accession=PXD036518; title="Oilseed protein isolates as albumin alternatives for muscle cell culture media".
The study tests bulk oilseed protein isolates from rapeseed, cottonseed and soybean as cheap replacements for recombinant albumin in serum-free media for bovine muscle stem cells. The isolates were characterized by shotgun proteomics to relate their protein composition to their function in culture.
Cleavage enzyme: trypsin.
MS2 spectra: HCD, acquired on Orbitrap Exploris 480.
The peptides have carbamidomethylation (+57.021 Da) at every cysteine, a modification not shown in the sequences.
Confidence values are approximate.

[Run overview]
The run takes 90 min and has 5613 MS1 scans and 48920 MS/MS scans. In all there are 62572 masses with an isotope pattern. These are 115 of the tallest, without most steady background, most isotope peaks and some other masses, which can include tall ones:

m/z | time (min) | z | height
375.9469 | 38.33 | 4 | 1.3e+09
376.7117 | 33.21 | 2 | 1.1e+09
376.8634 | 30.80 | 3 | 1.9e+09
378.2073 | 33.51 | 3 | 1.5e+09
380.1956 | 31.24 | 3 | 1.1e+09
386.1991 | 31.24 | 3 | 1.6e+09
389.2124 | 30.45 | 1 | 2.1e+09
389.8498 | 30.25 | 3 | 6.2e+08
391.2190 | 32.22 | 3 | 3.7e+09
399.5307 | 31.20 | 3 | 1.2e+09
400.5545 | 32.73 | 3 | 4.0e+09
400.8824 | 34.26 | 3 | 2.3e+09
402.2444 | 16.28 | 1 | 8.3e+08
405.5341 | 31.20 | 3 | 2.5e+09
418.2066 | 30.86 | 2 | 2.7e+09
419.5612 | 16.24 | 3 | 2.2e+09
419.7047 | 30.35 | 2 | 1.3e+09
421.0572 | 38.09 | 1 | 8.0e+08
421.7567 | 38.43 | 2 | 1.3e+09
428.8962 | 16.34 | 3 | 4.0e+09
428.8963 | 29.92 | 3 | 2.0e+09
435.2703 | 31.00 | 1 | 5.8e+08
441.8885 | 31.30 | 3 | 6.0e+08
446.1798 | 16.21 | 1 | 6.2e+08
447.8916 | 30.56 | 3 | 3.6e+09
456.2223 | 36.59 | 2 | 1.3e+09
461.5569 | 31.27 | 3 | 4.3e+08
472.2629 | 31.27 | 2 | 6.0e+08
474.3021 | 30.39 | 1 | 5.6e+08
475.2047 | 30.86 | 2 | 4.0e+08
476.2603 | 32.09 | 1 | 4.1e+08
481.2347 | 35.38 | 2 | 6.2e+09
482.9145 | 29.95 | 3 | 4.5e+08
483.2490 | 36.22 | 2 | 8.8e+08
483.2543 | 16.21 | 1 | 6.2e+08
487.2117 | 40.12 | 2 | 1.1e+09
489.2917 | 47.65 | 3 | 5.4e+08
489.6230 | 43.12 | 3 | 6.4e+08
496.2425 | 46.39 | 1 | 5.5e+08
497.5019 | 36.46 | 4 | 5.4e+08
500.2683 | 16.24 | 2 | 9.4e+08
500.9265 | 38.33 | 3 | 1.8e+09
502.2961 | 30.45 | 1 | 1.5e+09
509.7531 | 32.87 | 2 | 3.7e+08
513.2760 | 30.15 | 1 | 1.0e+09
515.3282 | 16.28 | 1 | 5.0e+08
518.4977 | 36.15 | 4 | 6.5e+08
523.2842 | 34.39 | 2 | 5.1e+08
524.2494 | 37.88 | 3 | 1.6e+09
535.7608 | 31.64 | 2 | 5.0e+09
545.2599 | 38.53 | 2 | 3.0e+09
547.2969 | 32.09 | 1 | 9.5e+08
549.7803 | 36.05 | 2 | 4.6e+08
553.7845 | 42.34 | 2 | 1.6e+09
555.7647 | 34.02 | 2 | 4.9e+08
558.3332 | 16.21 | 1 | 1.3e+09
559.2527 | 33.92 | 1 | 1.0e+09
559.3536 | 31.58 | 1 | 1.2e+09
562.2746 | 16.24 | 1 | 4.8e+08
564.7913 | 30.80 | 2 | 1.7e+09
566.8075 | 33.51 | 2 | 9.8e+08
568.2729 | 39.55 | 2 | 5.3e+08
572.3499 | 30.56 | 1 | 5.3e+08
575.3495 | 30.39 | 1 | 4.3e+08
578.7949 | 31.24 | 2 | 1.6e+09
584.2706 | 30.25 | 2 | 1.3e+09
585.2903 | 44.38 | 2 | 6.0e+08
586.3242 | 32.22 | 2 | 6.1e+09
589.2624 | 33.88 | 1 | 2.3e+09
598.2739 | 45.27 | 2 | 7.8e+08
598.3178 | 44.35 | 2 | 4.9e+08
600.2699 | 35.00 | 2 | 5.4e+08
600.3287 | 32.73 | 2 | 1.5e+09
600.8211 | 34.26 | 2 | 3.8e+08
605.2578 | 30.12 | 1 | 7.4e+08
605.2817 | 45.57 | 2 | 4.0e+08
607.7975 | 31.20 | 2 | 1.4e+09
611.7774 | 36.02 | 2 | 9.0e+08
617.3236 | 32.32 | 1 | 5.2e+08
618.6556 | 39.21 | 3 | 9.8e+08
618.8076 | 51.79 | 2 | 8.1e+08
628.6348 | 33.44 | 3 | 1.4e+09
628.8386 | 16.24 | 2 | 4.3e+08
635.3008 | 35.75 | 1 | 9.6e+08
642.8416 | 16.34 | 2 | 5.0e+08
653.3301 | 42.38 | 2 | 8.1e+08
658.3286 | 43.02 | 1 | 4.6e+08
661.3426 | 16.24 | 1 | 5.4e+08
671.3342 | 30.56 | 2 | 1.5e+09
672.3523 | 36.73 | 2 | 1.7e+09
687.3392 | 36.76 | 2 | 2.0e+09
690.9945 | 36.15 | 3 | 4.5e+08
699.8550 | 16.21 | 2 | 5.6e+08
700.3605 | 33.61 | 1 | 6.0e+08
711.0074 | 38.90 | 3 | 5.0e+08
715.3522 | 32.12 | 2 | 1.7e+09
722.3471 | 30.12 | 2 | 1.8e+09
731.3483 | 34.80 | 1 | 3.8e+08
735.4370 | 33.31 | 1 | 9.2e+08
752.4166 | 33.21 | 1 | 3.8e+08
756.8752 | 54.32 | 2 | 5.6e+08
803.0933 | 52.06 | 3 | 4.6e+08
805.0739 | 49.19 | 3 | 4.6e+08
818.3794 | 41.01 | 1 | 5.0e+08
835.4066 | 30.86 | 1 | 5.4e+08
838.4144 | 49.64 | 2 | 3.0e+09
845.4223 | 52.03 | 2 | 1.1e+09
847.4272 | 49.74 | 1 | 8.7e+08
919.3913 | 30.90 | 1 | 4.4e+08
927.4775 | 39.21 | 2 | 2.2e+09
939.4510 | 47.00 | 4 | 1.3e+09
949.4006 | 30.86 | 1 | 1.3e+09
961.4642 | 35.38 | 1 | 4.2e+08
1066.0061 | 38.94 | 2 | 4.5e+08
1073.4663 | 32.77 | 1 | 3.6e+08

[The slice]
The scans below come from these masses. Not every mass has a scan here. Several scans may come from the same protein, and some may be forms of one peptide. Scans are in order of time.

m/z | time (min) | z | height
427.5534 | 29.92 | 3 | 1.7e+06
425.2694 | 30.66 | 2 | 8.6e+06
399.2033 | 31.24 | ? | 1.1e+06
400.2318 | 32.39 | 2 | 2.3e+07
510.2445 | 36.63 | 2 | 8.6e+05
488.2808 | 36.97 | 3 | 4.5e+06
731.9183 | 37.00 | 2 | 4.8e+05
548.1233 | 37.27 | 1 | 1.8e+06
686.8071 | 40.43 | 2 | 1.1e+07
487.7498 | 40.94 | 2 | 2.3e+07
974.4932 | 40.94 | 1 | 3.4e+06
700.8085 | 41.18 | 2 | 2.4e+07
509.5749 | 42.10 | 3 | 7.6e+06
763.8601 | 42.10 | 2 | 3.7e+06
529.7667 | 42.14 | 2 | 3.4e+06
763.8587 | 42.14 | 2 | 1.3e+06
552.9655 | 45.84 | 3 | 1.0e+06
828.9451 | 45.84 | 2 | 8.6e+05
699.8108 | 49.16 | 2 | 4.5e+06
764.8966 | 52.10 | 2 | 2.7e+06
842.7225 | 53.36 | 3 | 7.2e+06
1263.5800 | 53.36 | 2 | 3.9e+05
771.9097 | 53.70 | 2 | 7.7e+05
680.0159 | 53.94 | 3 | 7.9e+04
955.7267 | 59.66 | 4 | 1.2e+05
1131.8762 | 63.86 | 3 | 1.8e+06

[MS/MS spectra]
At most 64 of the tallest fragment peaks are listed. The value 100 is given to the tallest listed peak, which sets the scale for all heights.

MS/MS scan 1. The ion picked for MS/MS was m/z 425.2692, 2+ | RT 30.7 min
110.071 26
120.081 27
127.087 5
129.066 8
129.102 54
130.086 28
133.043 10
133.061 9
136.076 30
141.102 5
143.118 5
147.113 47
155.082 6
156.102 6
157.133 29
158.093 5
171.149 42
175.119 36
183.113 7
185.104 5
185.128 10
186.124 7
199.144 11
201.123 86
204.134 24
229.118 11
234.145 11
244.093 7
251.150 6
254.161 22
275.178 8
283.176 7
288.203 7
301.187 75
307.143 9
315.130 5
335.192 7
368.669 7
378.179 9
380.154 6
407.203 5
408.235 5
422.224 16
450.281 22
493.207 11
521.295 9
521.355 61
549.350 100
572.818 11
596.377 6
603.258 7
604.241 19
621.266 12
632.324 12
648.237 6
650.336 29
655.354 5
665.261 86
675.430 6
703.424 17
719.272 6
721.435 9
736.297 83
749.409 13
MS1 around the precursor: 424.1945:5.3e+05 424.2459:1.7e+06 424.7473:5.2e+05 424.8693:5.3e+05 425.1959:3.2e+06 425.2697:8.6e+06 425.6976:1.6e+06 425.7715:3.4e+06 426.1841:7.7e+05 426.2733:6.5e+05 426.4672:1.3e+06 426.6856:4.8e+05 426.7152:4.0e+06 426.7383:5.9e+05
Peak assignments: 147.11 [y1+], 204.13 [y2+], 301.19 [y3+], 596.38 [y6+], 254.16 [b2+], 450.28 [b4+], 549.35 [b5+], 275.18 [b5++], 703.42 [b7+], 129.10 [y1-H2O+], 130.09 [y1-NH3+], 186.12 [y2-H2O+], 283.18 [y3-H2O+], 521.36 [a5+], 675.43 [a7+]
Matches:
- PRPVVPGK 98%

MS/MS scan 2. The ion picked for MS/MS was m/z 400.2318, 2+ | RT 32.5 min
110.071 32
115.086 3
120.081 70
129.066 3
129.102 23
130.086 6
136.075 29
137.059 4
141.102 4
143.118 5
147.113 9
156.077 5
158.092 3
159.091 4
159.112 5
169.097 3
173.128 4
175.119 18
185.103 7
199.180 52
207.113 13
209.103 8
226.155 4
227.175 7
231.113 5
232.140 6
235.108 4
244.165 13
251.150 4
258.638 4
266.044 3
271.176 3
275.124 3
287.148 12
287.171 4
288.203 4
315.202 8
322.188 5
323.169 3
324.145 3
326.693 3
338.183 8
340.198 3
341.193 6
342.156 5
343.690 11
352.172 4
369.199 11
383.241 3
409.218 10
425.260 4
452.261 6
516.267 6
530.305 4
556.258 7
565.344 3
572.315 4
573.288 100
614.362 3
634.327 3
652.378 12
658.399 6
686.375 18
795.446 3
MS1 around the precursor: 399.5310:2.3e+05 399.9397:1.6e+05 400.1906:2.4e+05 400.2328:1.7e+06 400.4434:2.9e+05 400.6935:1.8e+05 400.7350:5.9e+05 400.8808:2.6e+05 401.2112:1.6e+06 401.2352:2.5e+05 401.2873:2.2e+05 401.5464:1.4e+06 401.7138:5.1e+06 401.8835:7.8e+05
Peak assignments: 175.12 [y1+], 232.14 [y2+], 369.20 [y3+], 516.27 [y4+], 258.64 [y4++], 573.29 [y5+], 287.15 [y5++], 686.38 [y6+], 343.69 [y6++], 227.18 [b2+], 158.09 [y1-NH3+], 352.17 [y3-NH3+], 556.26 [y5-NH3+], 199.18 [a2+], 342.16 [int. GFH], 110.07 [immonium H], 120.08 [immonium F]
Matches:
- LIGFHGR 50%
- LLGFHGR 50%
These differ only by I and L, which have the same mass.

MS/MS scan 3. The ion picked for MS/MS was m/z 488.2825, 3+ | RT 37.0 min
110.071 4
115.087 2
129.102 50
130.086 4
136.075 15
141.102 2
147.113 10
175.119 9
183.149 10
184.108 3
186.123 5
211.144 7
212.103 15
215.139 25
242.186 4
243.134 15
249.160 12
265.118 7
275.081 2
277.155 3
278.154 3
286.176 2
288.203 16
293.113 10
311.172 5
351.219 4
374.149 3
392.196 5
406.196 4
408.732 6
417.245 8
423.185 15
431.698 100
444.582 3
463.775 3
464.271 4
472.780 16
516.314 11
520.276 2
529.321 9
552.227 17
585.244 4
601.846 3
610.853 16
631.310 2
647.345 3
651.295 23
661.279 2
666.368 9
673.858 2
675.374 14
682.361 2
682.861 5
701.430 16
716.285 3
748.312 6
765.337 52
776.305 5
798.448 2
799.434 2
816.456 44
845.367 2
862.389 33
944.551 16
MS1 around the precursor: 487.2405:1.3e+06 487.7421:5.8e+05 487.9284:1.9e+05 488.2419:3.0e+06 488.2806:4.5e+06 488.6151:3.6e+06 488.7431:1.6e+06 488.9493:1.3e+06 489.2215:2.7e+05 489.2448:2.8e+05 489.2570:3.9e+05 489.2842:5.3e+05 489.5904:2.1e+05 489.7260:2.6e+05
Peak assignments: 175.12 [y1+], 288.20 [y2+], 417.25 [y3+], 516.31 [y4+], 701.43 [y6+], 351.22 [y6++], 816.46 [y7+], 408.73 [y7++], 944.55 [y8+], 472.78 [y8++], 529.32 [y9++], 610.85 [y10++], 675.37 [y11++], 243.13 [b2+], 406.20 [b3+], 798.45 [y7-H2O+], 799.43 [y7-NH3+], 463.78 [y8-H2O++], 464.27 [y8-NH3++], 601.85 [y10-H2O++], 666.37 [y11-H2O++], 215.14 [a2+], 520.28 [int. YIKD], 136.08 [immonium Y]
Matches:
- IEYIKDGKVEIR 99%

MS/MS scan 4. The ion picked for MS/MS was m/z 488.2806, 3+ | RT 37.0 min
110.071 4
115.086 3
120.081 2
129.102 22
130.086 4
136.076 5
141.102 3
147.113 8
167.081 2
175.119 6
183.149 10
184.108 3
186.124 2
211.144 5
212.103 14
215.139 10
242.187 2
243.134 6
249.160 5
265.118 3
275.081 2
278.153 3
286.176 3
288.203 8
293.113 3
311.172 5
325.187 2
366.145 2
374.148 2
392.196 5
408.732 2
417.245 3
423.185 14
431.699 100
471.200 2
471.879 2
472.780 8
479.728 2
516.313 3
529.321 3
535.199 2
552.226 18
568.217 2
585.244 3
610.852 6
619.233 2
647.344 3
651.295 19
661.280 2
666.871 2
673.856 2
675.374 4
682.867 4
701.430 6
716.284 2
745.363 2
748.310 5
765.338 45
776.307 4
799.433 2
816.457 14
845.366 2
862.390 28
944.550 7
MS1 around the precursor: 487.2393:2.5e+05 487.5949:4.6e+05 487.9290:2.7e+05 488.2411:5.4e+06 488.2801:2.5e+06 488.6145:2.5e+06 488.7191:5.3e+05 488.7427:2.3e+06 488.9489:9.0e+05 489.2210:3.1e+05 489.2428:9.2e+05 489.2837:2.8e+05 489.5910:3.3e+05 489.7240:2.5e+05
The same precursor as scan 3 and at about the same time. The peaks in common include that scan's y6+, y7+, y7++, y8+, y8++, y9++, y10++ and y11++.
Peak assignments: 175.12 [y1+], 288.20 [y2+], 417.25 [y3+], 516.31 [y4+], 701.43 [y6+], 816.46 [y7+], 408.73 [y7++], 944.55 [y8+], 472.78 [y8++], 529.32 [y9++], 610.85 [y10++], 675.37 [y11++], 243.13 [b2+], 799.43 [y7-NH3+], 215.14 [a2+], 136.08 [immonium Y]
Matches:
- IEYIKDGKVEIR 99%

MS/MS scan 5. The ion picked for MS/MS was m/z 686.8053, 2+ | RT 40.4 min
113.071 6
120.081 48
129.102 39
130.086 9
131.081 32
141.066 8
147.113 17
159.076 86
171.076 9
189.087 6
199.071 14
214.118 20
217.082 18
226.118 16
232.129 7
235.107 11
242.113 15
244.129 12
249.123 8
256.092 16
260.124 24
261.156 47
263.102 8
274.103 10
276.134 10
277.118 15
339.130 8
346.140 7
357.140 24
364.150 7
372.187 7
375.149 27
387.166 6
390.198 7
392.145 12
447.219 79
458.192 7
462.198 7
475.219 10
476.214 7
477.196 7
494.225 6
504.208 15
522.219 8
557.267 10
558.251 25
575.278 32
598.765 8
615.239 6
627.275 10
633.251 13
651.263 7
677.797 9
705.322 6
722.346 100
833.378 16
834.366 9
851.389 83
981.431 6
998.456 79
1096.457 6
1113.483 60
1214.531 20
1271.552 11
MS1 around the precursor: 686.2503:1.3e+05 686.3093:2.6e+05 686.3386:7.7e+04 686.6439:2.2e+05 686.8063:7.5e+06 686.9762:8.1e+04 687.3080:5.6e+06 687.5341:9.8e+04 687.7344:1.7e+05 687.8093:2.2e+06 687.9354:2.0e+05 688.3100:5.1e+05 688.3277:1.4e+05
Peak assignments: 147.11 [y1+], 261.16 [y2+], 390.20 [y3+], 447.22 [y4+], 575.28 [y5+], 722.35 [y6+], 851.39 [y7+], 998.46 [y8+], 1113.48 [y9+], 1214.53 [y10+], 1271.55 [y11+], 159.08 [b2+], 260.12 [b3+], 375.15 [b4+], 522.22 [b5+], 651.26 [b6+], 129.10 [y1-H2O+], 130.09 [y1-NH3+], 244.13 [y2-NH3+], 372.19 [y3-H2O+], 557.27 [y5-H2O+], 558.25 [y5-NH3+], 705.32 [y6-NH3+], 833.38 [y7-H2O+], 834.37 [y7-NH3+], 981.43 [y8-NH3+], 1096.46 [y9-NH3+], 598.77 [y10-H2O++], 627.28 [y11-H2O++], 141.07 [b2-H2O+], 242.11 [b3-H2O+], 357.14 [b4-H2O+], 504.21 [b5-H2O+], 633.25 [b6-H2O+], 131.08 [a2+], 232.13 [a3+], 494.23 [a5+], 677.80 [p-H2O++], 189.09 [int. TD-CO], 199.07 [int. TD-H2O], 217.08 [int. TD], 235.11 [int. DF-CO], 249.12 [int. FE-CO], 256.09 [int. GTD-H2O], 263.10 [int. DF], 274.10 [int. GTD], 276.13 [int. FQ], 277.12 [int. FE], 346.14 [int. TDF-H2O], 364.15 [int. TDF], 392.15 [int. DFE], 462.20 [int. EFQG], 120.08 [immonium F]
Matches:
- TGTDFEFQGENK 99%

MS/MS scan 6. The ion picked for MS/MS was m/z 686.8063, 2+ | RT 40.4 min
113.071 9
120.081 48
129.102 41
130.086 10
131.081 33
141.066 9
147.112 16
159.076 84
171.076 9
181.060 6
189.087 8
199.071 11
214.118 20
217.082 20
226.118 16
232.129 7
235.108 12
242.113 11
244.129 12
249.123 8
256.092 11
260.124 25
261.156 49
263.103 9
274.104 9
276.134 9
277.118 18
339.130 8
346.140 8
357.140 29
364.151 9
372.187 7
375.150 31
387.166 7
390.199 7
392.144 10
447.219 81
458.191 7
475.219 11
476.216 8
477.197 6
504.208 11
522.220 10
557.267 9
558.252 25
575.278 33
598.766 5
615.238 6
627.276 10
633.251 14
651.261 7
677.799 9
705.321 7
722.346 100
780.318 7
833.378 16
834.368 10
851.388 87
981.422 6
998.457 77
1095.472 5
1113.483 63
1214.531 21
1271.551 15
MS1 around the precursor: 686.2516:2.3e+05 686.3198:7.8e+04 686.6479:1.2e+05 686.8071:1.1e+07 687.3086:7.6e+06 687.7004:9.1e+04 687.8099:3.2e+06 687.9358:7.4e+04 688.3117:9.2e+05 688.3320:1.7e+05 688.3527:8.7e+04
Same precursor as scan 5 and at about the same time. Recurring here: scan 5's y4+, y5+, y6+, y7+, y8+, y9+, y10+ and y11+.
Peak assignments: 147.11 [y1+], 261.16 [y2+], 390.20 [y3+], 447.22 [y4+], 575.28 [y5+], 722.35 [y6+], 851.39 [y7+], 998.46 [y8+], 1113.48 [y9+], 1214.53 [y10+], 1271.55 [y11+], 159.08 [b2+], 260.12 [b3+], 375.15 [b4+], 522.22 [b5+], 651.26 [b6+], 129.10 [y1-H2O+], 130.09 [y1-NH3+], 244.13 [y2-NH3+], 372.19 [y3-H2O+], 557.27 [y5-H2O+], 558.25 [y5-NH3+], 705.32 [y6-NH3+], 833.38 [y7-H2O+], 834.37 [y7-NH3+], 981.42 [y8-NH3+], 1095.47 [y9-H2O+], 598.77 [y10-H2O++], 627.28 [y11-H2O++], 141.07 [b2-H2O+], 242.11 [b3-H2O+], 357.14 [b4-H2O+], 504.21 [b5-H2O+], 633.25 [b6-H2O+], 780.32 [b7-H2O+], 131.08 [a2+], 232.13 [a3+], 677.80 [p-H2O++], 189.09 [int. TD-CO], 199.07 [int. TD-H2O], 217.08 [int. TD], 235.11 [int. DF-CO], 249.12 [int. FE-CO], 256.09 [int. GTD-H2O], 263.10 [int. DF], 274.10 [int. GTD], 276.13 [int. FQ], 277.12 [int. FE], 346.14 [int. TDF-H2O], 364.15 [int. TDF], 392.14 [int. DFE], 120.08 [immonium F]
Matches:
- TGTDFEFQGENK 99%

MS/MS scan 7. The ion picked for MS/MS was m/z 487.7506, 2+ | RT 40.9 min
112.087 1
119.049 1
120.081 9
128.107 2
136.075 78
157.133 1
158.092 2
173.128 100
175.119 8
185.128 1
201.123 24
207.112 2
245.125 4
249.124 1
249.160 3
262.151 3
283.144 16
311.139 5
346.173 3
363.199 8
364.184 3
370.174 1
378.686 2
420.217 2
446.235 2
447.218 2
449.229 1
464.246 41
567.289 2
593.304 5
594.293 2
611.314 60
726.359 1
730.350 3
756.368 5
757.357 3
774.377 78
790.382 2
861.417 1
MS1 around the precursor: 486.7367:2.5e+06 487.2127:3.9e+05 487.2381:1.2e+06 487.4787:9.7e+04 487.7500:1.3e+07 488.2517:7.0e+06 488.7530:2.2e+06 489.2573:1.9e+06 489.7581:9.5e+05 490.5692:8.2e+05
Peak assignments: 175.12 [y1+], 262.15 [y2+], 363.20 [y3+], 464.25 [y4+], 611.31 [y5+], 774.38 [y6+], 201.12 [b2+], 364.18 [b3+], 158.09 [y1-NH3+], 245.13 [y2-NH3+], 446.24 [y4-H2O+], 447.22 [y4-NH3+], 593.30 [y5-H2O+], 756.37 [y6-H2O+], 757.36 [y6-NH3+], 378.69 [y6-H2O++], 346.17 [b3-H2O+], 594.29 [b5-H2O+], 173.13 [a2+], 249.12 [int. FT], 283.14 [int. YF-CO], 311.14 [int. YF], 112.09 [immonium R-NH3], 120.08 [immonium F], 136.08 [immonium Y]
Matches:
- SLYFTTSR 99%

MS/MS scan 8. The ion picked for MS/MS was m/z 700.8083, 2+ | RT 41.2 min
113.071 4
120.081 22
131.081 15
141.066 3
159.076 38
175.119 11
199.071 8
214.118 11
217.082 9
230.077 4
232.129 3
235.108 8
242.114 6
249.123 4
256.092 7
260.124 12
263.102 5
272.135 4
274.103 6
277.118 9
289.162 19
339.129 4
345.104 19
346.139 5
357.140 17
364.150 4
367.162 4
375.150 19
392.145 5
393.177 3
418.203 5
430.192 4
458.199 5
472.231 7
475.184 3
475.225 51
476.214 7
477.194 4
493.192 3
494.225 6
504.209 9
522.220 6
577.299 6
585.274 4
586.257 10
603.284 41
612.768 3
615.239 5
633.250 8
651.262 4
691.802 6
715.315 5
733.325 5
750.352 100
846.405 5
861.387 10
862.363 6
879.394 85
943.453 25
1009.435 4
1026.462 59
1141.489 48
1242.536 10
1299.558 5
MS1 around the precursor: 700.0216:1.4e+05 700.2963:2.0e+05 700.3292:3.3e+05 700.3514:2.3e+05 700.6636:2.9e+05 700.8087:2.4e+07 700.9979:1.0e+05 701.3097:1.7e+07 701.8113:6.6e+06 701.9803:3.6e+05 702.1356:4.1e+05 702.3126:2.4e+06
Peak assignments: 175.12 [y1+], 289.16 [y2+], 418.20 [y3+], 475.23 [y4+], 603.28 [y5+], 750.35 [y6+], 879.39 [y7+], 1026.46 [y8+], 1141.49 [y9+], 1242.54 [y10+], 1299.56 [y11+], 159.08 [b2+], 260.12 [b3+], 375.15 [b4+], 522.22 [b5+], 651.26 [b6+], 272.14 [y2-NH3+], 458.20 [y4-NH3+], 585.27 [y5-H2O+], 586.26 [y5-NH3+], 733.33 [y6-NH3+], 367.16 [y6-NH3++], 861.39 [y7-H2O+], 862.36 [y7-NH3+], 1009.44 [y8-NH3+], 612.77 [y10-H2O++], 141.07 [b2-H2O+], 242.11 [b3-H2O+], 357.14 [b4-H2O+], 504.21 [b5-H2O+], 633.25 [b6-H2O+], 131.08 [a2+], 232.13 [a3+], 494.23 [a5+], 691.80 [p-H2O++], 199.07 [int. TD-H2O], 217.08 [int. TD], 235.11 [int. DF-CO], 249.12 [int. FE-CO], 256.09 [int. GTD-H2O], 263.10 [int. DF], 274.10 [int. GTD], 277.12 [int. FE], 346.14 [int. TDF-H2O], 364.15 [int. TDF], 392.15 [int. DFE], 493.19 [int. TDFE], 120.08 [immonium F]
Matches:
- TGTDFEFQGENR 99%
Probably co-isolated: DGGDIPPGDPTTMK, charge 2, m/z 700.82; its peaks: 230.08 [b3+], 345.10 [b4+], 577.30 [y5+], 846.41 [y8+], 943.45 [y9+]

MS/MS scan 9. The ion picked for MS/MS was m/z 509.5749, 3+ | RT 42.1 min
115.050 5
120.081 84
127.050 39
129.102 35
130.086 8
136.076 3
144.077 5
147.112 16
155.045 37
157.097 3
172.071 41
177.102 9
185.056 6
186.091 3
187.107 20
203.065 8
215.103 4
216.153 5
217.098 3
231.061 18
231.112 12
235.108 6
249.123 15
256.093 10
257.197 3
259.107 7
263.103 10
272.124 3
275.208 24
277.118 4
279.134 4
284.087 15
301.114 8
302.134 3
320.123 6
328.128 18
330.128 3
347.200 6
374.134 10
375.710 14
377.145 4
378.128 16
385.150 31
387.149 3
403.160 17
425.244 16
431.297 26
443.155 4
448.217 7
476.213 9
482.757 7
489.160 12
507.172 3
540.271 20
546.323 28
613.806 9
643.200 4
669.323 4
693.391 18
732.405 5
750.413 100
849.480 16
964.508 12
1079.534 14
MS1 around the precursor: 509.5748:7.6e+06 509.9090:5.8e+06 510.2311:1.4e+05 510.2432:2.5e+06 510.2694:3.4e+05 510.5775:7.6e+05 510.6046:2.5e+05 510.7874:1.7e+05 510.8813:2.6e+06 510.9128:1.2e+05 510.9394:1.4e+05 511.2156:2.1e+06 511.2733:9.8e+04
Peak assignments: 147.11 [y1+], 275.21 [y2+], 431.30 [y4+], 216.15 [y4++], 546.32 [y5+], 693.39 [y6+], 347.20 [y6++], 750.41 [y7+], 375.71 [y7++], 849.48 [y8+], 425.24 [y8++], 964.51 [y9+], 482.76 [y9++], 1079.53 [y10+], 540.27 [y10++], 613.81 [y11++], 172.07 [b2+], 301.11 [b3+], 129.10 [y1-H2O+], 130.09 [y1-NH3+], 257.20 [y2-H2O+], 732.41 [y7-H2O+], 669.32 [y12-H2O++], 155.05 [b2-NH3+], 284.09 [b3-NH3+], 144.08 [a2+], 157.10 [int. VG], 187.11 [int. DV-CO], 203.07 [int. DD-CO], 215.10 [int. DV], 231.06 [int. DD], 235.11 [int. FD-CO], 249.12 [int. EF-CO], 259.11 [int. EF-H2O], 263.10 [int. FD], 272.12 [int. DVG], 277.12 [int. EF], 320.12 [int. GFD], 330.13 [int. DDV], 377.15 [int. GFDG], 378.13 [int. FDD], 387.15 [int. DDVG], 507.17 [int. EFDD], 120.08 [immonium F]
Matches:
- GNEFDDVGFDGVKK 99%

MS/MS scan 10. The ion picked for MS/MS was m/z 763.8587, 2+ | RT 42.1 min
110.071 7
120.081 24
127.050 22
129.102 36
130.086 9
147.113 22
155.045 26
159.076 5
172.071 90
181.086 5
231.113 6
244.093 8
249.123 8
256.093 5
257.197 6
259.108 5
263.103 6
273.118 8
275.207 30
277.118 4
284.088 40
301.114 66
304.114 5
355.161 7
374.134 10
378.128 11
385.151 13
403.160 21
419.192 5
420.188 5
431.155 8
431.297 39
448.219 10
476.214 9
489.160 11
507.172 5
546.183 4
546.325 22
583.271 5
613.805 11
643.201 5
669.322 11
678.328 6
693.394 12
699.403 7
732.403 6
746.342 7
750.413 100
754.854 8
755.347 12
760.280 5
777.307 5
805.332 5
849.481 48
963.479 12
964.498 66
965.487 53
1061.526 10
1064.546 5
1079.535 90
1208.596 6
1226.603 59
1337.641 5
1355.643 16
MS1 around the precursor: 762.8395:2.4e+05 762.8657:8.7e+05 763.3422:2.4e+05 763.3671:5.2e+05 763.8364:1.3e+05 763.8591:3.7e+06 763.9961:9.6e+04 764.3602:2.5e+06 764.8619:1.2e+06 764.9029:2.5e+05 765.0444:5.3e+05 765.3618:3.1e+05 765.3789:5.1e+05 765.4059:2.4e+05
Same neutral mass as scan 9, at another charge and at about the same time. Recurring here: that scan's y2+, y4+, y5+, y6+, y7+, y8+, y10+ and y11++.
Peak assignments: 147.11 [y1+], 275.21 [y2+], 431.30 [y4+], 546.33 [y5+], 693.39 [y6+], 750.41 [y7+], 849.48 [y8+], 1079.54 [y10+], 1226.60 [y11+], 613.81 [y11++], 1355.64 [y12+], 678.33 [y12++], 172.07 [b2+], 301.11 [b3+], 777.31 [b7+], 129.10 [y1-H2O+], 130.09 [y1-NH3+], 257.20 [y2-H2O+], 732.40 [y7-H2O+], 1061.53 [y10-H2O+], 1208.60 [y11-H2O+], 1337.64 [y12-H2O+], 669.32 [y12-H2O++], 155.05 [b2-NH3+], 284.09 [b3-NH3+], 431.16 [b4-NH3+], 546.18 [b5-NH3+], 760.28 [b7-NH3+], 273.12 [a3+], 754.85 [p-H2O++], 755.35 [p-NH3++], 244.09 [int. NE], 249.12 [int. EF-CO], 259.11 [int. EF-H2O], 263.10 [int. FD], 277.12 [int. EF], 378.13 [int. FDD], 419.19 [int. DVGF], 507.17 [int. EFDD], 120.08 [immonium F]
Matches:
- GNEFDDVGFDGVKK 99%

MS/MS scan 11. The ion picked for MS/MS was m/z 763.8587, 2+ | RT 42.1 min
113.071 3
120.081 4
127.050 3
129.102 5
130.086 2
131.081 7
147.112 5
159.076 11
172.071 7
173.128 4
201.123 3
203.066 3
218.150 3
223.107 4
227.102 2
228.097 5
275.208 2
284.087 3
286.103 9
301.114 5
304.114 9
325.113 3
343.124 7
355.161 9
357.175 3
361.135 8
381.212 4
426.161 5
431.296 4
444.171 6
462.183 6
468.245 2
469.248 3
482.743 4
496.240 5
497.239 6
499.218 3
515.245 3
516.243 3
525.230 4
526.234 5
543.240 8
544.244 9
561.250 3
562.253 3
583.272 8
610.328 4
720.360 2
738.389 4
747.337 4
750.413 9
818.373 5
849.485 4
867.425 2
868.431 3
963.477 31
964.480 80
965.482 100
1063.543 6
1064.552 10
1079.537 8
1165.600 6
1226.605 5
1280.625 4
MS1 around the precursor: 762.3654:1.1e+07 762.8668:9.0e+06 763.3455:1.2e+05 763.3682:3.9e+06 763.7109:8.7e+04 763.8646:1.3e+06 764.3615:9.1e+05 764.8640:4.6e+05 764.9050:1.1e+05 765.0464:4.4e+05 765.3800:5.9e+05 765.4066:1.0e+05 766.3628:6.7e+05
Same precursor as scan 10 and at about the same time. Recurring here: scan 10's b3+, y1+, y2+, y4+, y7+, y8+, y10+ and y11+.
Peak assignments: 147.11 [y1+], 275.21 [y2+], 431.30 [y4+], 750.41 [y7+], 849.49 [y8+], 1079.54 [y10+], 1226.61 [y11+], 172.07 [b2+], 301.11 [b3+], 129.10 [y1-H2O+], 130.09 [y1-NH3+], 284.09 [b3-NH3+], 120.08 [immonium F]
Matches:
- GNEFDDVGFDGVKK 90%
Probably co-isolated: GTSDTVPEQLDYAK, charge 2, m/z 762.36; its peaks: 159.08 [b2+], 218.15 [y2+], 361.14 [b4+], 381.21 [y3+], 462.18 [b5+], 496.24 [y4+], 561.25 [b6+], 963.48 [y8+]

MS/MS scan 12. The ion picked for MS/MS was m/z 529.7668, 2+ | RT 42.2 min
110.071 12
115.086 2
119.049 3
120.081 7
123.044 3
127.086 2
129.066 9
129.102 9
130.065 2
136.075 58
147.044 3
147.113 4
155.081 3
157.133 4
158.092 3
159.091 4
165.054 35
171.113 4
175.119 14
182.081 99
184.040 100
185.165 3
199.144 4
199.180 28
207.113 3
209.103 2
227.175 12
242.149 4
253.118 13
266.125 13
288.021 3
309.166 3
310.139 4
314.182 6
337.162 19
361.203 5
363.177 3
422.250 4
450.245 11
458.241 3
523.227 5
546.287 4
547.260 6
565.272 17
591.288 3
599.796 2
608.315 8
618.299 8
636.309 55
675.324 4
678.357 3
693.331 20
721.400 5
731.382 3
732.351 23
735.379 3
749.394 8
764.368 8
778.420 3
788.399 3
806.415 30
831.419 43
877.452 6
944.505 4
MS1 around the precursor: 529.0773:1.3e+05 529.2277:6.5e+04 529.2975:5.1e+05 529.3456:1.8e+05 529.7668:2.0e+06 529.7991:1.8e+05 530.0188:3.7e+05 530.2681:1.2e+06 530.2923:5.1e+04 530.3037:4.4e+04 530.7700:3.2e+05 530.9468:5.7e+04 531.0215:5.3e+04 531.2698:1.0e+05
Peak assignments: 182.08 [y1+], 253.12 [y2+], 310.14 [y3+], 129.07 [b2+], 266.13 [b3+], 337.16 [b4+], 450.25 [b5+], 565.27 [b6+], 636.31 [b7+], 749.39 [b8+], 806.42 [b9+], 877.45 [b10+], 547.26 [b6-H2O+], 618.30 [b7-H2O+], 731.38 [b8-H2O+], 788.40 [b9-H2O+], 309.17 [a4+], 422.25 [a5+], 608.32 [a7+], 721.40 [a8+], 778.42 [a9+], 171.11 [int. IG], 209.10 [int. HA], 242.15 [int. AIG], 110.07 [immonium H], 136.08 [immonium Y]
Matches:
- AGHAIDAIGAY 99%

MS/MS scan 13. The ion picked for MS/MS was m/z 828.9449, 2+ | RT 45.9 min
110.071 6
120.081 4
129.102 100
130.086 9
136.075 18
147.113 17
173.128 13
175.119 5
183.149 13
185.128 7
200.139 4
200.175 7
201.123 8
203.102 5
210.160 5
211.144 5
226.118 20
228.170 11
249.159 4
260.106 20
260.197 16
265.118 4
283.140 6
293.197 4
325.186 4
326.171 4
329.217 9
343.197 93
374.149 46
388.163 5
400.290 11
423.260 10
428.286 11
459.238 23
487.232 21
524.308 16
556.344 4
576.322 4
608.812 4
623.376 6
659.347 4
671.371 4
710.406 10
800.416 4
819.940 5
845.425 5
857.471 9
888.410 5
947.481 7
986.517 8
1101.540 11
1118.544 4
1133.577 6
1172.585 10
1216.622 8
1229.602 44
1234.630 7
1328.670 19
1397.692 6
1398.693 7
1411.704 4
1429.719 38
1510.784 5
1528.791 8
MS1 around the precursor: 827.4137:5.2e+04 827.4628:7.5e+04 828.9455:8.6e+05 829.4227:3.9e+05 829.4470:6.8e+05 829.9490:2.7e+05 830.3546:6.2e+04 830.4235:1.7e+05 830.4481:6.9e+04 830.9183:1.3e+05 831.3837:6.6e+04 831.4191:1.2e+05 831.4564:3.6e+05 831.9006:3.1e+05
Peak assignments: 147.11 [y1+], 260.20 [y2+], 423.26 [y3+], 524.31 [y4+], 623.38 [y5+], 710.41 [y6+], 857.47 [y7+], 986.52 [y8+], 1101.54 [y9+], 1172.59 [y10+], 1229.60 [y11+], 1328.67 [y12+], 1429.72 [y13+], 1528.79 [y14+], 228.17 [b2+], 329.22 [b3+], 428.29 [b4+], 556.34 [b6+], 671.37 [b7+], 800.42 [b8+], 947.48 [b9+], 1133.58 [b11+], 1234.63 [b12+], 1397.69 [b13+], 1510.78 [b14+], 129.10 [y1-H2O+], 130.09 [y1-NH3+], 1411.70 [y13-H2O+], 210.16 [b2-H2O+], 211.14 [b2-NH3+], 1216.62 [b12-H2O+], 608.81 [b12-H2O++], 200.18 [a2+], 400.29 [a4+], 819.94 [p-H2O++], 173.13 [int. VT-CO], 201.12 [int. VT], 265.12 [int. TY], 120.08 [immonium F], 136.08 [immonium Y], 1398.69 [b13+ M+1]
Matches:
- KVTVGADEFSVTYIK 50%
- KVTVGADEFSVTYLK 50%
These differ only by I and L, which have the same mass.

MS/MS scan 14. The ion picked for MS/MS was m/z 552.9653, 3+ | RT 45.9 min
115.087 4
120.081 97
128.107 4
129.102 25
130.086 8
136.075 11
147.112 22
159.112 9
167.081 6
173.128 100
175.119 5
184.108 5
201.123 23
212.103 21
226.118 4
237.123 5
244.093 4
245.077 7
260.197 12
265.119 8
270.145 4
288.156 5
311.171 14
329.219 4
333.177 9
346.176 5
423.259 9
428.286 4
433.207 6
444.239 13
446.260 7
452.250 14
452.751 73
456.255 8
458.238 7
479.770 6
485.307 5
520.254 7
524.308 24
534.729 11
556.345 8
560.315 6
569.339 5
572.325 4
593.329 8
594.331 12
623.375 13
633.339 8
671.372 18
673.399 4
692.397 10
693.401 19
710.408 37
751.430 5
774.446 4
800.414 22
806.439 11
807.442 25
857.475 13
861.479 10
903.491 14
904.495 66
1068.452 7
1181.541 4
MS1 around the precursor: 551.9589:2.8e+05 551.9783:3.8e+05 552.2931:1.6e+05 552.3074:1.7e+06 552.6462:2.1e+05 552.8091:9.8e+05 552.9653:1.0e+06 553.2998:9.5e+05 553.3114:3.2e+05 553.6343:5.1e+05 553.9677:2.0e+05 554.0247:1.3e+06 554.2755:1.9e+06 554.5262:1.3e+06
Peak assignments: 147.11 [y1+], 260.20 [y2+], 423.26 [y3+], 524.31 [y4+], 623.38 [y5+], 710.41 [y6+], 857.48 [y7+], 329.22 [b3+], 428.29 [b4+], 485.31 [b5+], 556.35 [b6+], 671.37 [b7+], 800.41 [b8+], 129.10 [y1-H2O+], 130.09 [y1-NH3+], 692.40 [y6-H2O+], 244.09 [int. GAD], 270.15 [int. SVT-H2O], 288.16 [int. SVT], 120.08 [immonium F], 136.08 [immonium Y]
Matches:
- KVTVGADEFSVTYIK 50%
- KVTVGADEFSVTYLK 50%
These differ only by I and L, which have the same mass.

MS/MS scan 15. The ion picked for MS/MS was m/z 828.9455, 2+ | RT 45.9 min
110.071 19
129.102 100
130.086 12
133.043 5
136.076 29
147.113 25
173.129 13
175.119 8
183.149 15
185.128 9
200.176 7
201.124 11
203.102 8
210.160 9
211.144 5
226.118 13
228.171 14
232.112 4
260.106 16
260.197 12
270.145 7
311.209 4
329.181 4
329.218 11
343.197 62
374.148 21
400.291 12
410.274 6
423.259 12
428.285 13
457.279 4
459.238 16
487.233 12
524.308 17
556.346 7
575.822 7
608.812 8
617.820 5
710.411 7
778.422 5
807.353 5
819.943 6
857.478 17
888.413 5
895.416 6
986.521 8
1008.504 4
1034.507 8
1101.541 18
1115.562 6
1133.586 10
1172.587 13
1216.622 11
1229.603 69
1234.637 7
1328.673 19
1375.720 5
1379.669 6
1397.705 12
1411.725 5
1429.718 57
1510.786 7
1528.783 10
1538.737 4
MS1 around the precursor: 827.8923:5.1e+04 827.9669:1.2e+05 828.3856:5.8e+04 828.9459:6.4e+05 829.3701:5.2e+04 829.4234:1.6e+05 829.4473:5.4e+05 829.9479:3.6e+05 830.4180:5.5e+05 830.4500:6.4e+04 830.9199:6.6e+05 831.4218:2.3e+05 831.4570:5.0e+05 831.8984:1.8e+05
Peak assignments: 147.11 [y1+], 260.20 [y2+], 423.26 [y3+], 524.31 [y4+], 710.41 [y6+], 857.48 [y7+], 986.52 [y8+], 1101.54 [y9+], 1172.59 [y10+], 1229.60 [y11+], 1328.67 [y12+], 1429.72 [y13+], 1528.78 [y14+], 228.17 [b2+], 329.22 [b3+], 428.29 [b4+], 556.35 [b6+], 1034.51 [b10+], 1133.59 [b11+], 1234.64 [b12+], 617.82 [b12++], 1397.71 [b13+], 1510.79 [b14+], 129.10 [y1-H2O+], 130.09 [y1-NH3+], 1411.73 [y13-H2O+], 210.16 [b2-H2O+], 211.14 [b2-NH3+], 311.21 [b3-H2O+], 410.27 [b4-H2O+], 1115.56 [b11-H2O+], 1216.62 [b12-H2O+], 608.81 [b12-H2O++], 1379.67 [b13-H2O+], 200.18 [a2+], 400.29 [a4+], 819.94 [p-H2O++], 173.13 [int. VT-CO], 201.12 [int. VT], 329.18 [int. TVGA], 136.08 [immonium Y]
Matches:
- KVTVGADEFSVTYIK 50%
- KVTVGADEFSVTYLK 50%
These differ only by I and L, which have the same mass.

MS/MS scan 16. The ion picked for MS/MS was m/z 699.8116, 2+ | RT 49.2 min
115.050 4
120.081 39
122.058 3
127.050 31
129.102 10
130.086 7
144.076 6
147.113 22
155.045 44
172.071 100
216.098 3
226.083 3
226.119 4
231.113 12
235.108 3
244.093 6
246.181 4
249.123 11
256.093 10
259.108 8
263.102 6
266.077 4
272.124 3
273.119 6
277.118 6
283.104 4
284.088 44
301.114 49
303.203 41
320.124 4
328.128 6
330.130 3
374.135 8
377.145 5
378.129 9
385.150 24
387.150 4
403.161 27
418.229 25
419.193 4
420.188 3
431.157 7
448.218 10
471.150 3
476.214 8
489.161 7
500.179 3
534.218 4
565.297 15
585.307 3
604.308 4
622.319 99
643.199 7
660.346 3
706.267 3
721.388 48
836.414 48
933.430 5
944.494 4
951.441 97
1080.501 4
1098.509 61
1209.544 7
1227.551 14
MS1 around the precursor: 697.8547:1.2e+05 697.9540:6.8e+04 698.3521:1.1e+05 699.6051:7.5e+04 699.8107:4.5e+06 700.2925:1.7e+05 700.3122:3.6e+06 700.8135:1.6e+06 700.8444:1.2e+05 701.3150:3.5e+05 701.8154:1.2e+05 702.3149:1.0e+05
Relative to scan 10, the neutral mass is about 128.09 Da lighter. Recurring here: scan 10's b2+, b3+ and y1+. Moved by the same mass: that scan's y4+ to 303.20 (y3+ here), y5+ to 418.23 (y4+ here), y6+ to 565.30 (y5+ here), y7+ to 622.32 (y6+ here), y8+ to 721.39 (y7+ here).
Peak assignments: 147.11 [y1+], 246.18 [y2+], 303.20 [y3+], 418.23 [y4+], 565.30 [y5+], 622.32 [y6+], 721.39 [y7+], 836.41 [y8+], 951.44 [y9+], 1098.51 [y10+], 1227.55 [y11+], 172.07 [b2+], 301.11 [b3+], 129.10 [y1-H2O+], 130.09 [y1-NH3+], 604.31 [y6-H2O+], 933.43 [y9-H2O+], 1080.50 [y10-H2O+], 1209.54 [y11-H2O+], 155.05 [b2-NH3+], 283.10 [b3-H2O+], 284.09 [b3-NH3+], 431.16 [b4-NH3+], 144.08 [a2+], 273.12 [a3+], 216.10 [int. NE-CO], 226.08 [int. NE-H2O], 235.11 [int. FD-CO], 244.09 [int. NE], 249.12 [int. EF-CO], 259.11 [int. EF-H2O], 263.10 [int. FD], 272.12 [int. DVG], 277.12 [int. EF], 320.12 [int. GFD], 330.13 [int. DDV], 377.15 [int. GFDG], 378.13 [int. FDD], 387.15 [int. DDVG], 419.19 [int. DVGF], 120.08 [immonium F]
Matches:
- GNEFDDVGFDGVK 99%

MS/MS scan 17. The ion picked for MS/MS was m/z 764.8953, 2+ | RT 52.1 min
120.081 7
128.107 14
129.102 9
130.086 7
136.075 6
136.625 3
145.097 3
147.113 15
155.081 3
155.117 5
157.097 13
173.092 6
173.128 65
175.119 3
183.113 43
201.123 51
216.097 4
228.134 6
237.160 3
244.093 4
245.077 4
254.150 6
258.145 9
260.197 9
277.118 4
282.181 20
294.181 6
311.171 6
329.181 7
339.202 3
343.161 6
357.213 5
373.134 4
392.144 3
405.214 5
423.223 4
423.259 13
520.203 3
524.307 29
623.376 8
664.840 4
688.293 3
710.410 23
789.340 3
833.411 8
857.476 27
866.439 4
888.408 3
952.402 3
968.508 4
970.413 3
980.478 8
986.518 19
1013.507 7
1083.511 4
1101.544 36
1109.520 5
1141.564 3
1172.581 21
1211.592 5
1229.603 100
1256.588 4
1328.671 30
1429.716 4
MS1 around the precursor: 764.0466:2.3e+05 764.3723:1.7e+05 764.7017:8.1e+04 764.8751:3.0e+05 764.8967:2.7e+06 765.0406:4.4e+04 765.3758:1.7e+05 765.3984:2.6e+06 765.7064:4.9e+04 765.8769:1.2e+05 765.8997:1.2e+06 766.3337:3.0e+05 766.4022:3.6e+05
Peak assignments: 147.11 [y1+], 260.20 [y2+], 423.26 [y3+], 524.31 [y4+], 623.38 [y5+], 710.41 [y6+], 857.48 [y7+], 986.52 [y8+], 1101.54 [y9+], 1172.58 [y10+], 1229.60 [y11+], 1328.67 [y12+], 664.84 [y12++], 1429.72 [y13+], 201.12 [b2+], 357.21 [b4+], 129.10 [y1-H2O+], 130.09 [y1-NH3+], 968.51 [y8-H2O+], 1211.59 [y11-H2O+], 183.11 [b2-H2O+], 282.18 [b3-H2O+], 339.20 [b4-H2O+], 888.41 [b9-H2O+], 173.13 [a2+], 157.10 [int. VG], 228.13 [int. VGA], 244.09 [int. GAD], 245.08 [int. DE], 258.15 [int. TVG], 277.12 [int. EF], 329.18 [int. TVGA], 343.16 [int. VGAD], 373.13 [int. GADE], 392.14 [int. DEF], 120.08 [immonium F], 136.08 [immonium Y]
Matches:
- VTVGADEFSVTYIK 50%
- VTVGADEFSVTYLK 50%
These differ only by I and L, which have the same mass.

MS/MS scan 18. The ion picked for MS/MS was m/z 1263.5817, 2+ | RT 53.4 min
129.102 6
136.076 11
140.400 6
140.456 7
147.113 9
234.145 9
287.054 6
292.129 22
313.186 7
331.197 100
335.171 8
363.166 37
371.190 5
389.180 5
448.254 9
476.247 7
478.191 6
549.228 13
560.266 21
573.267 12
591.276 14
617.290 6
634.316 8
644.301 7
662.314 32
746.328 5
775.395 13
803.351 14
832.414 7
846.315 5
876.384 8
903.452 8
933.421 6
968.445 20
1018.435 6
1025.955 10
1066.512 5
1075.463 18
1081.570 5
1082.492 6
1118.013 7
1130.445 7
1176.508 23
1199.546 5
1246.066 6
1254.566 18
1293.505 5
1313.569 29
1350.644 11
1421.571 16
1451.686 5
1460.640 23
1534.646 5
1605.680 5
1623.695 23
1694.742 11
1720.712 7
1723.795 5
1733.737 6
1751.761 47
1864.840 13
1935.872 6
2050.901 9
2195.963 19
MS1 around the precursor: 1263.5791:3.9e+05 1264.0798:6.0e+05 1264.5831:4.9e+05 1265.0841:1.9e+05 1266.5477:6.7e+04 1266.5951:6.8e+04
Peak assignments: 147.11 [y1+], 234.15 [y2+], 331.20 [y3+], 560.27 [y6+], 746.33 [y8+], 803.35 [y9+], 1018.44 [y11+], 1075.46 [y12+], 1176.51 [y13+], 1313.57 [y14+], 1460.64 [y15+], 1623.70 [y16+], 1694.74 [y17+], 1751.76 [y18+], 876.38 [y18++], 1864.84 [y19+], 1935.87 [y20+], 968.45 [y20++], 2050.90 [y21+], 1025.96 [y21++], 1082.49 [y22++], 1118.01 [y23++], 1199.55 [y24++], 292.13 [b3+], 363.17 [b4+], 476.25 [b5+], 591.28 [b6+], 662.31 [b7+], 775.40 [b8+], 832.41 [b9+], 903.45 [b10+], 1066.51 [b11+], 1350.64 [b13+], 1451.69 [b14+], 1723.80 [b17+], 2195.96 [b23+], 129.10 [y1-H2O+], 313.19 [y3-H2O+], 1605.68 [y16-H2O+], 1733.74 [y18-H2O+], 573.27 [b6-H2O+], 644.30 [b7-H2O+], 335.17 [a4+], 448.25 [a5+], 634.32 [a7+], 1254.57 [p-H2O++], 371.19 [int. AIDA], 136.08 [immonium Y]
Matches:
- AGYAIDAIGAYFHTGSQGGEGGDPSK 99%

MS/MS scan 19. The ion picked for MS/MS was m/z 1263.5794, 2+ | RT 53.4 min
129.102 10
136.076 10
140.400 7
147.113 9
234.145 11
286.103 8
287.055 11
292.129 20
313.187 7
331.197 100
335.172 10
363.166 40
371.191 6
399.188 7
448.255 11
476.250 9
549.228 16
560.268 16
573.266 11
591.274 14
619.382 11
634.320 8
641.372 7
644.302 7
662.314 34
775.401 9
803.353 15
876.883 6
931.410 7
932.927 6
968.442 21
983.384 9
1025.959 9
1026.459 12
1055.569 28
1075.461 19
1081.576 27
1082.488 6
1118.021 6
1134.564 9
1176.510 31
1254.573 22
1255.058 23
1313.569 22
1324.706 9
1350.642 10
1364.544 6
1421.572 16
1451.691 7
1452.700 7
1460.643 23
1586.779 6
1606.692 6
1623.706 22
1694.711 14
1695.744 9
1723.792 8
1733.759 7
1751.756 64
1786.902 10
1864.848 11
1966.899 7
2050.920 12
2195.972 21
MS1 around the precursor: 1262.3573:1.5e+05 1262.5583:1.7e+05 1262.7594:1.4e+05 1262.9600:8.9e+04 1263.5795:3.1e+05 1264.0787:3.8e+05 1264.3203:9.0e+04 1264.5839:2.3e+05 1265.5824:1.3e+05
The same precursor as scan 18 and at about the same time. Recurring here: that scan's y16+, y18+, y19+, y20++, y21+, y21++, y22++ and y23++.
Peak assignments: 147.11 [y1+], 234.15 [y2+], 331.20 [y3+], 560.27 [y6+], 803.35 [y9+], 931.41 [y10+], 1075.46 [y12+], 1176.51 [y13+], 1313.57 [y14+], 1460.64 [y15+], 1623.71 [y16+], 1751.76 [y18+], 1864.85 [y19+], 932.93 [y19++], 968.44 [y20++], 2050.92 [y21+], 1025.96 [y21++], 1082.49 [y22++], 1118.02 [y23++], 292.13 [b3+], 363.17 [b4+], 476.25 [b5+], 591.27 [b6+], 662.31 [b7+], 775.40 [b8+], 1350.64 [b13+], 1451.69 [b14+], 1723.79 [b17+], 1966.90 [b20+], 2195.97 [b23+], 129.10 [y1-H2O+], 313.19 [y3-H2O+], 1606.69 [y16-NH3+], 1733.76 [y18-H2O+], 573.27 [b6-H2O+], 644.30 [b7-H2O+], 335.17 [a4+], 448.26 [a5+], 634.32 [a7+], 1254.57 [p-H2O++], 1255.06 [p-NH3++], 371.19 [int. AIDA], 136.08 [immonium Y], 1026.46 [y21++ M+1], 1452.70 [b14+ M+1]
Matches:
- AGYAIDAIGAYFHTGSQGGEGGDPSK 99%

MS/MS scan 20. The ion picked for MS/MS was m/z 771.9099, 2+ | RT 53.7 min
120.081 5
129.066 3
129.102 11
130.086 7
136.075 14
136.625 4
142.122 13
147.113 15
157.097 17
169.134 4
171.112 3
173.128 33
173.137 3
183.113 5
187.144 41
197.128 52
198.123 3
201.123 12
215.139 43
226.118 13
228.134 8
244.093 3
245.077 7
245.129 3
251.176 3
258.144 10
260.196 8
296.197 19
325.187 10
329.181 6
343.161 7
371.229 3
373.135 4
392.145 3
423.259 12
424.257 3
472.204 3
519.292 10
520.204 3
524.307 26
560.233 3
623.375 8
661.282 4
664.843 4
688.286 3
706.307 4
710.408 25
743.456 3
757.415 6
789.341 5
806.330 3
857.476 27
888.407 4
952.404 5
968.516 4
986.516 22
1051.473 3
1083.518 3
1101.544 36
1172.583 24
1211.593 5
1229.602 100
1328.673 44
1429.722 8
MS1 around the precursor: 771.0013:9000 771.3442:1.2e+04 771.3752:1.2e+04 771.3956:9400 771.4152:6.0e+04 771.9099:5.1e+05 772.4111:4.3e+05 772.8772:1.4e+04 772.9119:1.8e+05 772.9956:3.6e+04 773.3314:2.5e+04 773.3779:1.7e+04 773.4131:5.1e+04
Peak assignments: 147.11 [y1+], 260.20 [y2+], 423.26 [y3+], 524.31 [y4+], 623.38 [y5+], 710.41 [y6+], 857.48 [y7+], 986.52 [y8+], 1101.54 [y9+], 1172.58 [y10+], 1229.60 [y11+], 1328.67 [y12+], 664.84 [y12++], 1429.72 [y13+], 215.14 [b2+], 371.23 [b4+], 129.10 [y1-H2O+], 130.09 [y1-NH3+], 968.52 [y8-H2O+], 1211.59 [y11-H2O+], 197.13 [b2-H2O+], 296.20 [b3-H2O+], 424.26 [b5-H2O+], 187.14 [a2+], 129.07 [int. GA], 157.10 [int. VG], 173.13 [int. TV-CO], 183.11 [int. TV-H2O], 201.12 [int. TV], 228.13 [int. VGA], 244.09 [int. GAD], 245.08 [int. DE], 258.14 [int. TVG], 329.18 [int. TVGA], 343.16 [int. VGAD], 373.14 [int. GADE], 392.15 [int. DEF], 120.08 [immonium F], 136.08 [immonium Y]
Matches:
- ITVGADEFSVTYIK 99%

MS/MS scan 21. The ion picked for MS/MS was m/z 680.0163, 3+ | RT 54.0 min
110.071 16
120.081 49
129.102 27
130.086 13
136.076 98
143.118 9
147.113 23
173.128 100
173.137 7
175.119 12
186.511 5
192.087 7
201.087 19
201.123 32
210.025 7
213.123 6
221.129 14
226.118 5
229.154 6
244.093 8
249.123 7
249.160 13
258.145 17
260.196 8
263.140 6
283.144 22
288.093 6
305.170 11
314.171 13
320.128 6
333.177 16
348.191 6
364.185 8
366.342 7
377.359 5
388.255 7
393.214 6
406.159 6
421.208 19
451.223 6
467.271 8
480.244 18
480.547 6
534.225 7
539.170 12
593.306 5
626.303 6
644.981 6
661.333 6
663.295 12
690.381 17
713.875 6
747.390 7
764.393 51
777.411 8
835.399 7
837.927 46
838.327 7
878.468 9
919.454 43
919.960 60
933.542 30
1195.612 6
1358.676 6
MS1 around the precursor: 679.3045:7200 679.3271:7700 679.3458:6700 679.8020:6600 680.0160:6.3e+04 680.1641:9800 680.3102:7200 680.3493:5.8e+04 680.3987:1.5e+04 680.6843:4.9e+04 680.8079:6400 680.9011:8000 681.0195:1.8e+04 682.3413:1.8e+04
Peak assignments: 147.11 [y1+], 333.18 [y3+], 480.24 [y4+], 690.38 [y6+], 777.41 [y7+], 878.47 [y8+], 713.88 [y13++], 764.39 [y14++], 837.93 [y15++], 919.45 [y16++], 201.12 [b2+], 364.19 [b3+], 129.10 [y1-H2O+], 130.09 [y1-NH3+], 258.15 [y2-H2O+], 173.13 [a2+], 221.13 [int. FT-CO], 249.12 [int. FT], 120.08 [immonium F], 136.08 [immonium Y], 919.96 [y16++ M+1]
Matches:
- SLYFTTSRGFTSPLFGEK 99%

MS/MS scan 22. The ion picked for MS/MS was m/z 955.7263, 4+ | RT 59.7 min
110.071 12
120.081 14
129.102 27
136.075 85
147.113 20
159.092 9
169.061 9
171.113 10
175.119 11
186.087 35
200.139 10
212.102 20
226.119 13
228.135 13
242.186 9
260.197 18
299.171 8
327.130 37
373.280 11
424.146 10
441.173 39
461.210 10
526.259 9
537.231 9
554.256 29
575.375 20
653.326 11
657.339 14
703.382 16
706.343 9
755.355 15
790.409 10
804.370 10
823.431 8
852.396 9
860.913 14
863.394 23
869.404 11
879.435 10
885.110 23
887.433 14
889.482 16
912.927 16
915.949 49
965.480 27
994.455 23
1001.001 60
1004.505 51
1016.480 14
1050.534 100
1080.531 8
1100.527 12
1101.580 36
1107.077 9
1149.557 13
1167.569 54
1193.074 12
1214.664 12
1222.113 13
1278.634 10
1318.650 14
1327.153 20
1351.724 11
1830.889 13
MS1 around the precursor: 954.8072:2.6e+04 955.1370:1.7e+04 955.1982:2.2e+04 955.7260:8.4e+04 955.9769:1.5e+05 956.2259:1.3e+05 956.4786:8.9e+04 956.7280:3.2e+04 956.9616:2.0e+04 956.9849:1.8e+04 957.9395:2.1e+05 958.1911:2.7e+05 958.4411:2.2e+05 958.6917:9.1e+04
Peak assignments: 147.11 [y1+], 260.20 [y2+], 373.28 [y3+], 575.38 [y5+], 1101.58 [y9+], 1214.66 [y10+], 1351.72 [y11+], 887.43 [y15++], 1830.89 [y16+], 915.95 [y16++], 965.48 [y17++], 1001.00 [y18++], 1050.53 [y19++], 1107.08 [y20++], 1278.63 [y23++], 1327.15 [y24++], 885.11 [y24+++], 186.09 [b2+], 299.17 [b3+], 703.38 [b6+], 790.41 [b7+], 889.48 [b8+], 1004.51 [b9+], 1167.57 [b10+], 804.37 [b14++], 860.91 [b15++], 869.40 [b24+++], 129.10 [y1-H2O+], 242.19 [y2-H2O+], 1318.65 [y24-NH3++], 169.06 [b2-NH3+], 1149.56 [b10-H2O+], 852.40 [b15-NH3++], 171.11 [int. VA], 200.14 [int. NI-CO], 212.10 [int. PN], 228.14 [int. NI], 327.13 [int. PND], 441.17 [int. PNDN], 554.26 [int. PNDNI], 653.33 [int. PNDNIV], 110.07 [immonium H], 120.08 [immonium F], 136.08 [immonium Y]
Matches:
- GQLKEFSVDYPNDNIVAVGGSYDHIFTYDTTLIK 99%

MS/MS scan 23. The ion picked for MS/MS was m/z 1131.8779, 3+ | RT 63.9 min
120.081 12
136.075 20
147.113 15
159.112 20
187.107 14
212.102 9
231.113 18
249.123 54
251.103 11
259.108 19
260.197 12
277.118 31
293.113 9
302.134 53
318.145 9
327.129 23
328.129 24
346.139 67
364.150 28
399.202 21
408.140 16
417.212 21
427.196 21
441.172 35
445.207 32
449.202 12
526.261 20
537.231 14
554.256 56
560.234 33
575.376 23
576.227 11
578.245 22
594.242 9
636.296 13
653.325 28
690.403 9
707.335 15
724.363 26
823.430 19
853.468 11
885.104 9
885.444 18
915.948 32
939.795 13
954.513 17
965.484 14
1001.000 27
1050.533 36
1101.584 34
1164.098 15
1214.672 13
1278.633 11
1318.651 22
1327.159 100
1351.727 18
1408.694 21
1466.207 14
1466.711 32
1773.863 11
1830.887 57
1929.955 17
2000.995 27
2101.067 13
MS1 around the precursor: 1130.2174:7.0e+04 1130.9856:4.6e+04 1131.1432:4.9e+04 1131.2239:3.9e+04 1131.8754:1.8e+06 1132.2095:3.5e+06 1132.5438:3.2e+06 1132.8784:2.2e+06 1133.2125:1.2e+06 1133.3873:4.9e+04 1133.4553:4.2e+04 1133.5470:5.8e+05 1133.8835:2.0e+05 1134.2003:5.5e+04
Against scan 22, this peptide measures about 426.26 Da lighter. Recurring here: scan 22's y11+, y16+, y16++, y17++, y18++, y19++, y23++ and y24++. Moved by the same mass: scan 22's b6+ to 277.12 (b2+ here), b7+ to 364.15 (b3+ here), b9+ to 578.25 (b5+ here).
Peak assignments: 147.11 [y1+], 260.20 [y2+], 575.38 [y5+], 690.40 [y6+], 853.47 [y7+], 954.51 [y8+], 1101.58 [y9+], 1214.67 [y10+], 1351.73 [y11+], 1773.86 [y15+], 1830.89 [y16+], 915.95 [y16++], 1929.96 [y17+], 965.48 [y17++], 2001.00 [y18+], 1001.00 [y18++], 1050.53 [y19++], 1164.10 [y21++], 1278.63 [y23++], 1327.16 [y24++], 1408.69 [y25++], 1466.21 [y26++], 277.12 [b2+], 364.15 [b3+], 578.25 [b5+], 1318.65 [y24-NH3++], 259.11 [b2-H2O+], 346.14 [b3-H2O+], 445.21 [b4-H2O+], 560.23 [b5-H2O+], 249.12 [a2+], 159.11 [int. SV-CO], 187.11 [int. SV], 212.10 [int. PN], 251.10 [int. SY], 302.13 [int. SVD], 327.13 [int. PND], 441.17 [int. PNDN], 449.20 [int. FSVD], 554.26 [int. PNDNI], 653.33 [int. PNDNIV], 120.08 [immonium F], 136.08 [immonium Y], 1466.71 [y26++ M+1]
Matches:
- EFSVDYPNDNIVAVGGSYDHIFTYDTTLIK 99%

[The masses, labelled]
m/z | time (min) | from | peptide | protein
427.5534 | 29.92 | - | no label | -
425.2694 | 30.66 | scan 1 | PRPVVPGK | Jacalin-type lectin domain-containing protein (A0ABQ7YZ06)
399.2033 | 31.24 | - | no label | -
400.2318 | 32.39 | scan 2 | LIGFHGR (I or L uncertain) | Jacalin-type lectin domain-containing protein (A0ABQ7YZ06)
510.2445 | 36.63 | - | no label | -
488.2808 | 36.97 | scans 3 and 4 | IEYIKDGKVEIR | Jacalin-type lectin domain-containing protein (A0ABQ7YZ06)
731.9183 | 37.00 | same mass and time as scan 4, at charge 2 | IEYIKDGKVEIR | Jacalin-type lectin domain-containing protein (A0ABQ7YZ06)
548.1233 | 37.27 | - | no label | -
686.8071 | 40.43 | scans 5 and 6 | TGTDFEFQGENK | Jacalin-type lectin domain-containing protein (A0ABQ7YZ06)
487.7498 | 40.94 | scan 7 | SLYFTTSR | Jacalin-type lectin domain-containing protein (A0ABQ7YZ06)
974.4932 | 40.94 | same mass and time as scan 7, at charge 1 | SLYFTTSR | Jacalin-type lectin domain-containing protein (A0ABQ7YZ06)
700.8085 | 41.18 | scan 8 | TGTDFEFQGENR | Jacalin-type lectin domain-containing protein (A0ABQ7YZ06)
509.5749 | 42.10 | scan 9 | GNEFDDVGFDGVKK | Jacalin-type lectin domain-containing protein (A0ABQ7YZ06)
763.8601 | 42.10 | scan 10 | GNEFDDVGFDGVKK | Jacalin-type lectin domain-containing protein (A0ABQ7YZ06)
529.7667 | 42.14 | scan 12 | AGHAIDAIGAY | Jacalin-type lectin domain-containing protein (A0ABQ7YZ06)
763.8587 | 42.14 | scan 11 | GNEFDDVGFDGVKK | Jacalin-type lectin domain-containing protein (A0ABQ7YZ06)
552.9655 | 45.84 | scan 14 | KVTVGADEFSVTYIK (I or L uncertain) | Jacalin-type lectin domain-containing protein (A0ABQ7YZ06)
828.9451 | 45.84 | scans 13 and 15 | KVTVGADEFSVTYIK (I or L uncertain) | Jacalin-type lectin domain-containing protein (A0ABQ7YZ06)
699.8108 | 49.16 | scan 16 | GNEFDDVGFDGVK | Jacalin-type lectin domain-containing protein (A0ABQ7YZ06)
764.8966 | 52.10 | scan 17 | VTVGADEFSVTYIK (I or L uncertain) | Jacalin-type lectin domain-containing protein (A0ABQ7YZ06)
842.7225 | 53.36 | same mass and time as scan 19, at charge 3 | AGYAIDAIGAYFHTGSQGGEGGDPSK | Jacalin-type lectin domain-containing protein (A0ABQ7YZ06)
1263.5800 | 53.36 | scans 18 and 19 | AGYAIDAIGAYFHTGSQGGEGGDPSK | Jacalin-type lectin domain-containing protein (A0ABQ7YZ06)
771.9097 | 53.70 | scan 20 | ITVGADEFSVTYIK | Jacalin-type lectin domain-containing protein (A0ABQ7YZ06)
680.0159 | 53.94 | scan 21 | SLYFTTSRGFTSPLFGEK | Jacalin-type lectin domain-containing protein (A0ABQ7YZ06)
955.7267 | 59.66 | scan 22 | GQLKEFSVDYPNDNIVAVGGSYDHIFTYDTTLIK | Jacalin-type lectin domain-containing protein (A0ABQ7YZ06)
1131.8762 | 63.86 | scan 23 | EFSVDYPNDNIVAVGGSYDHIFTYDTTLIK | Jacalin-type lectin domain-containing protein (A0ABQ7YZ06)

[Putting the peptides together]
- Scans 1, 2, 3, 4, 5, 6, 7, 8, 9, 10, 11, 12, 13, 14, 15, 16, 17, 18, 19, 20, 21, 22 and 23: 16 peptides of Jacalin-type lectin domain-containing protein (HID58_070512, A0ABQ7YZ06). These scans cover residues 276-315, 356-385, 388-405, 439-446, 468-482, 501-534, 553-564 and 574-599 of its 956 residues.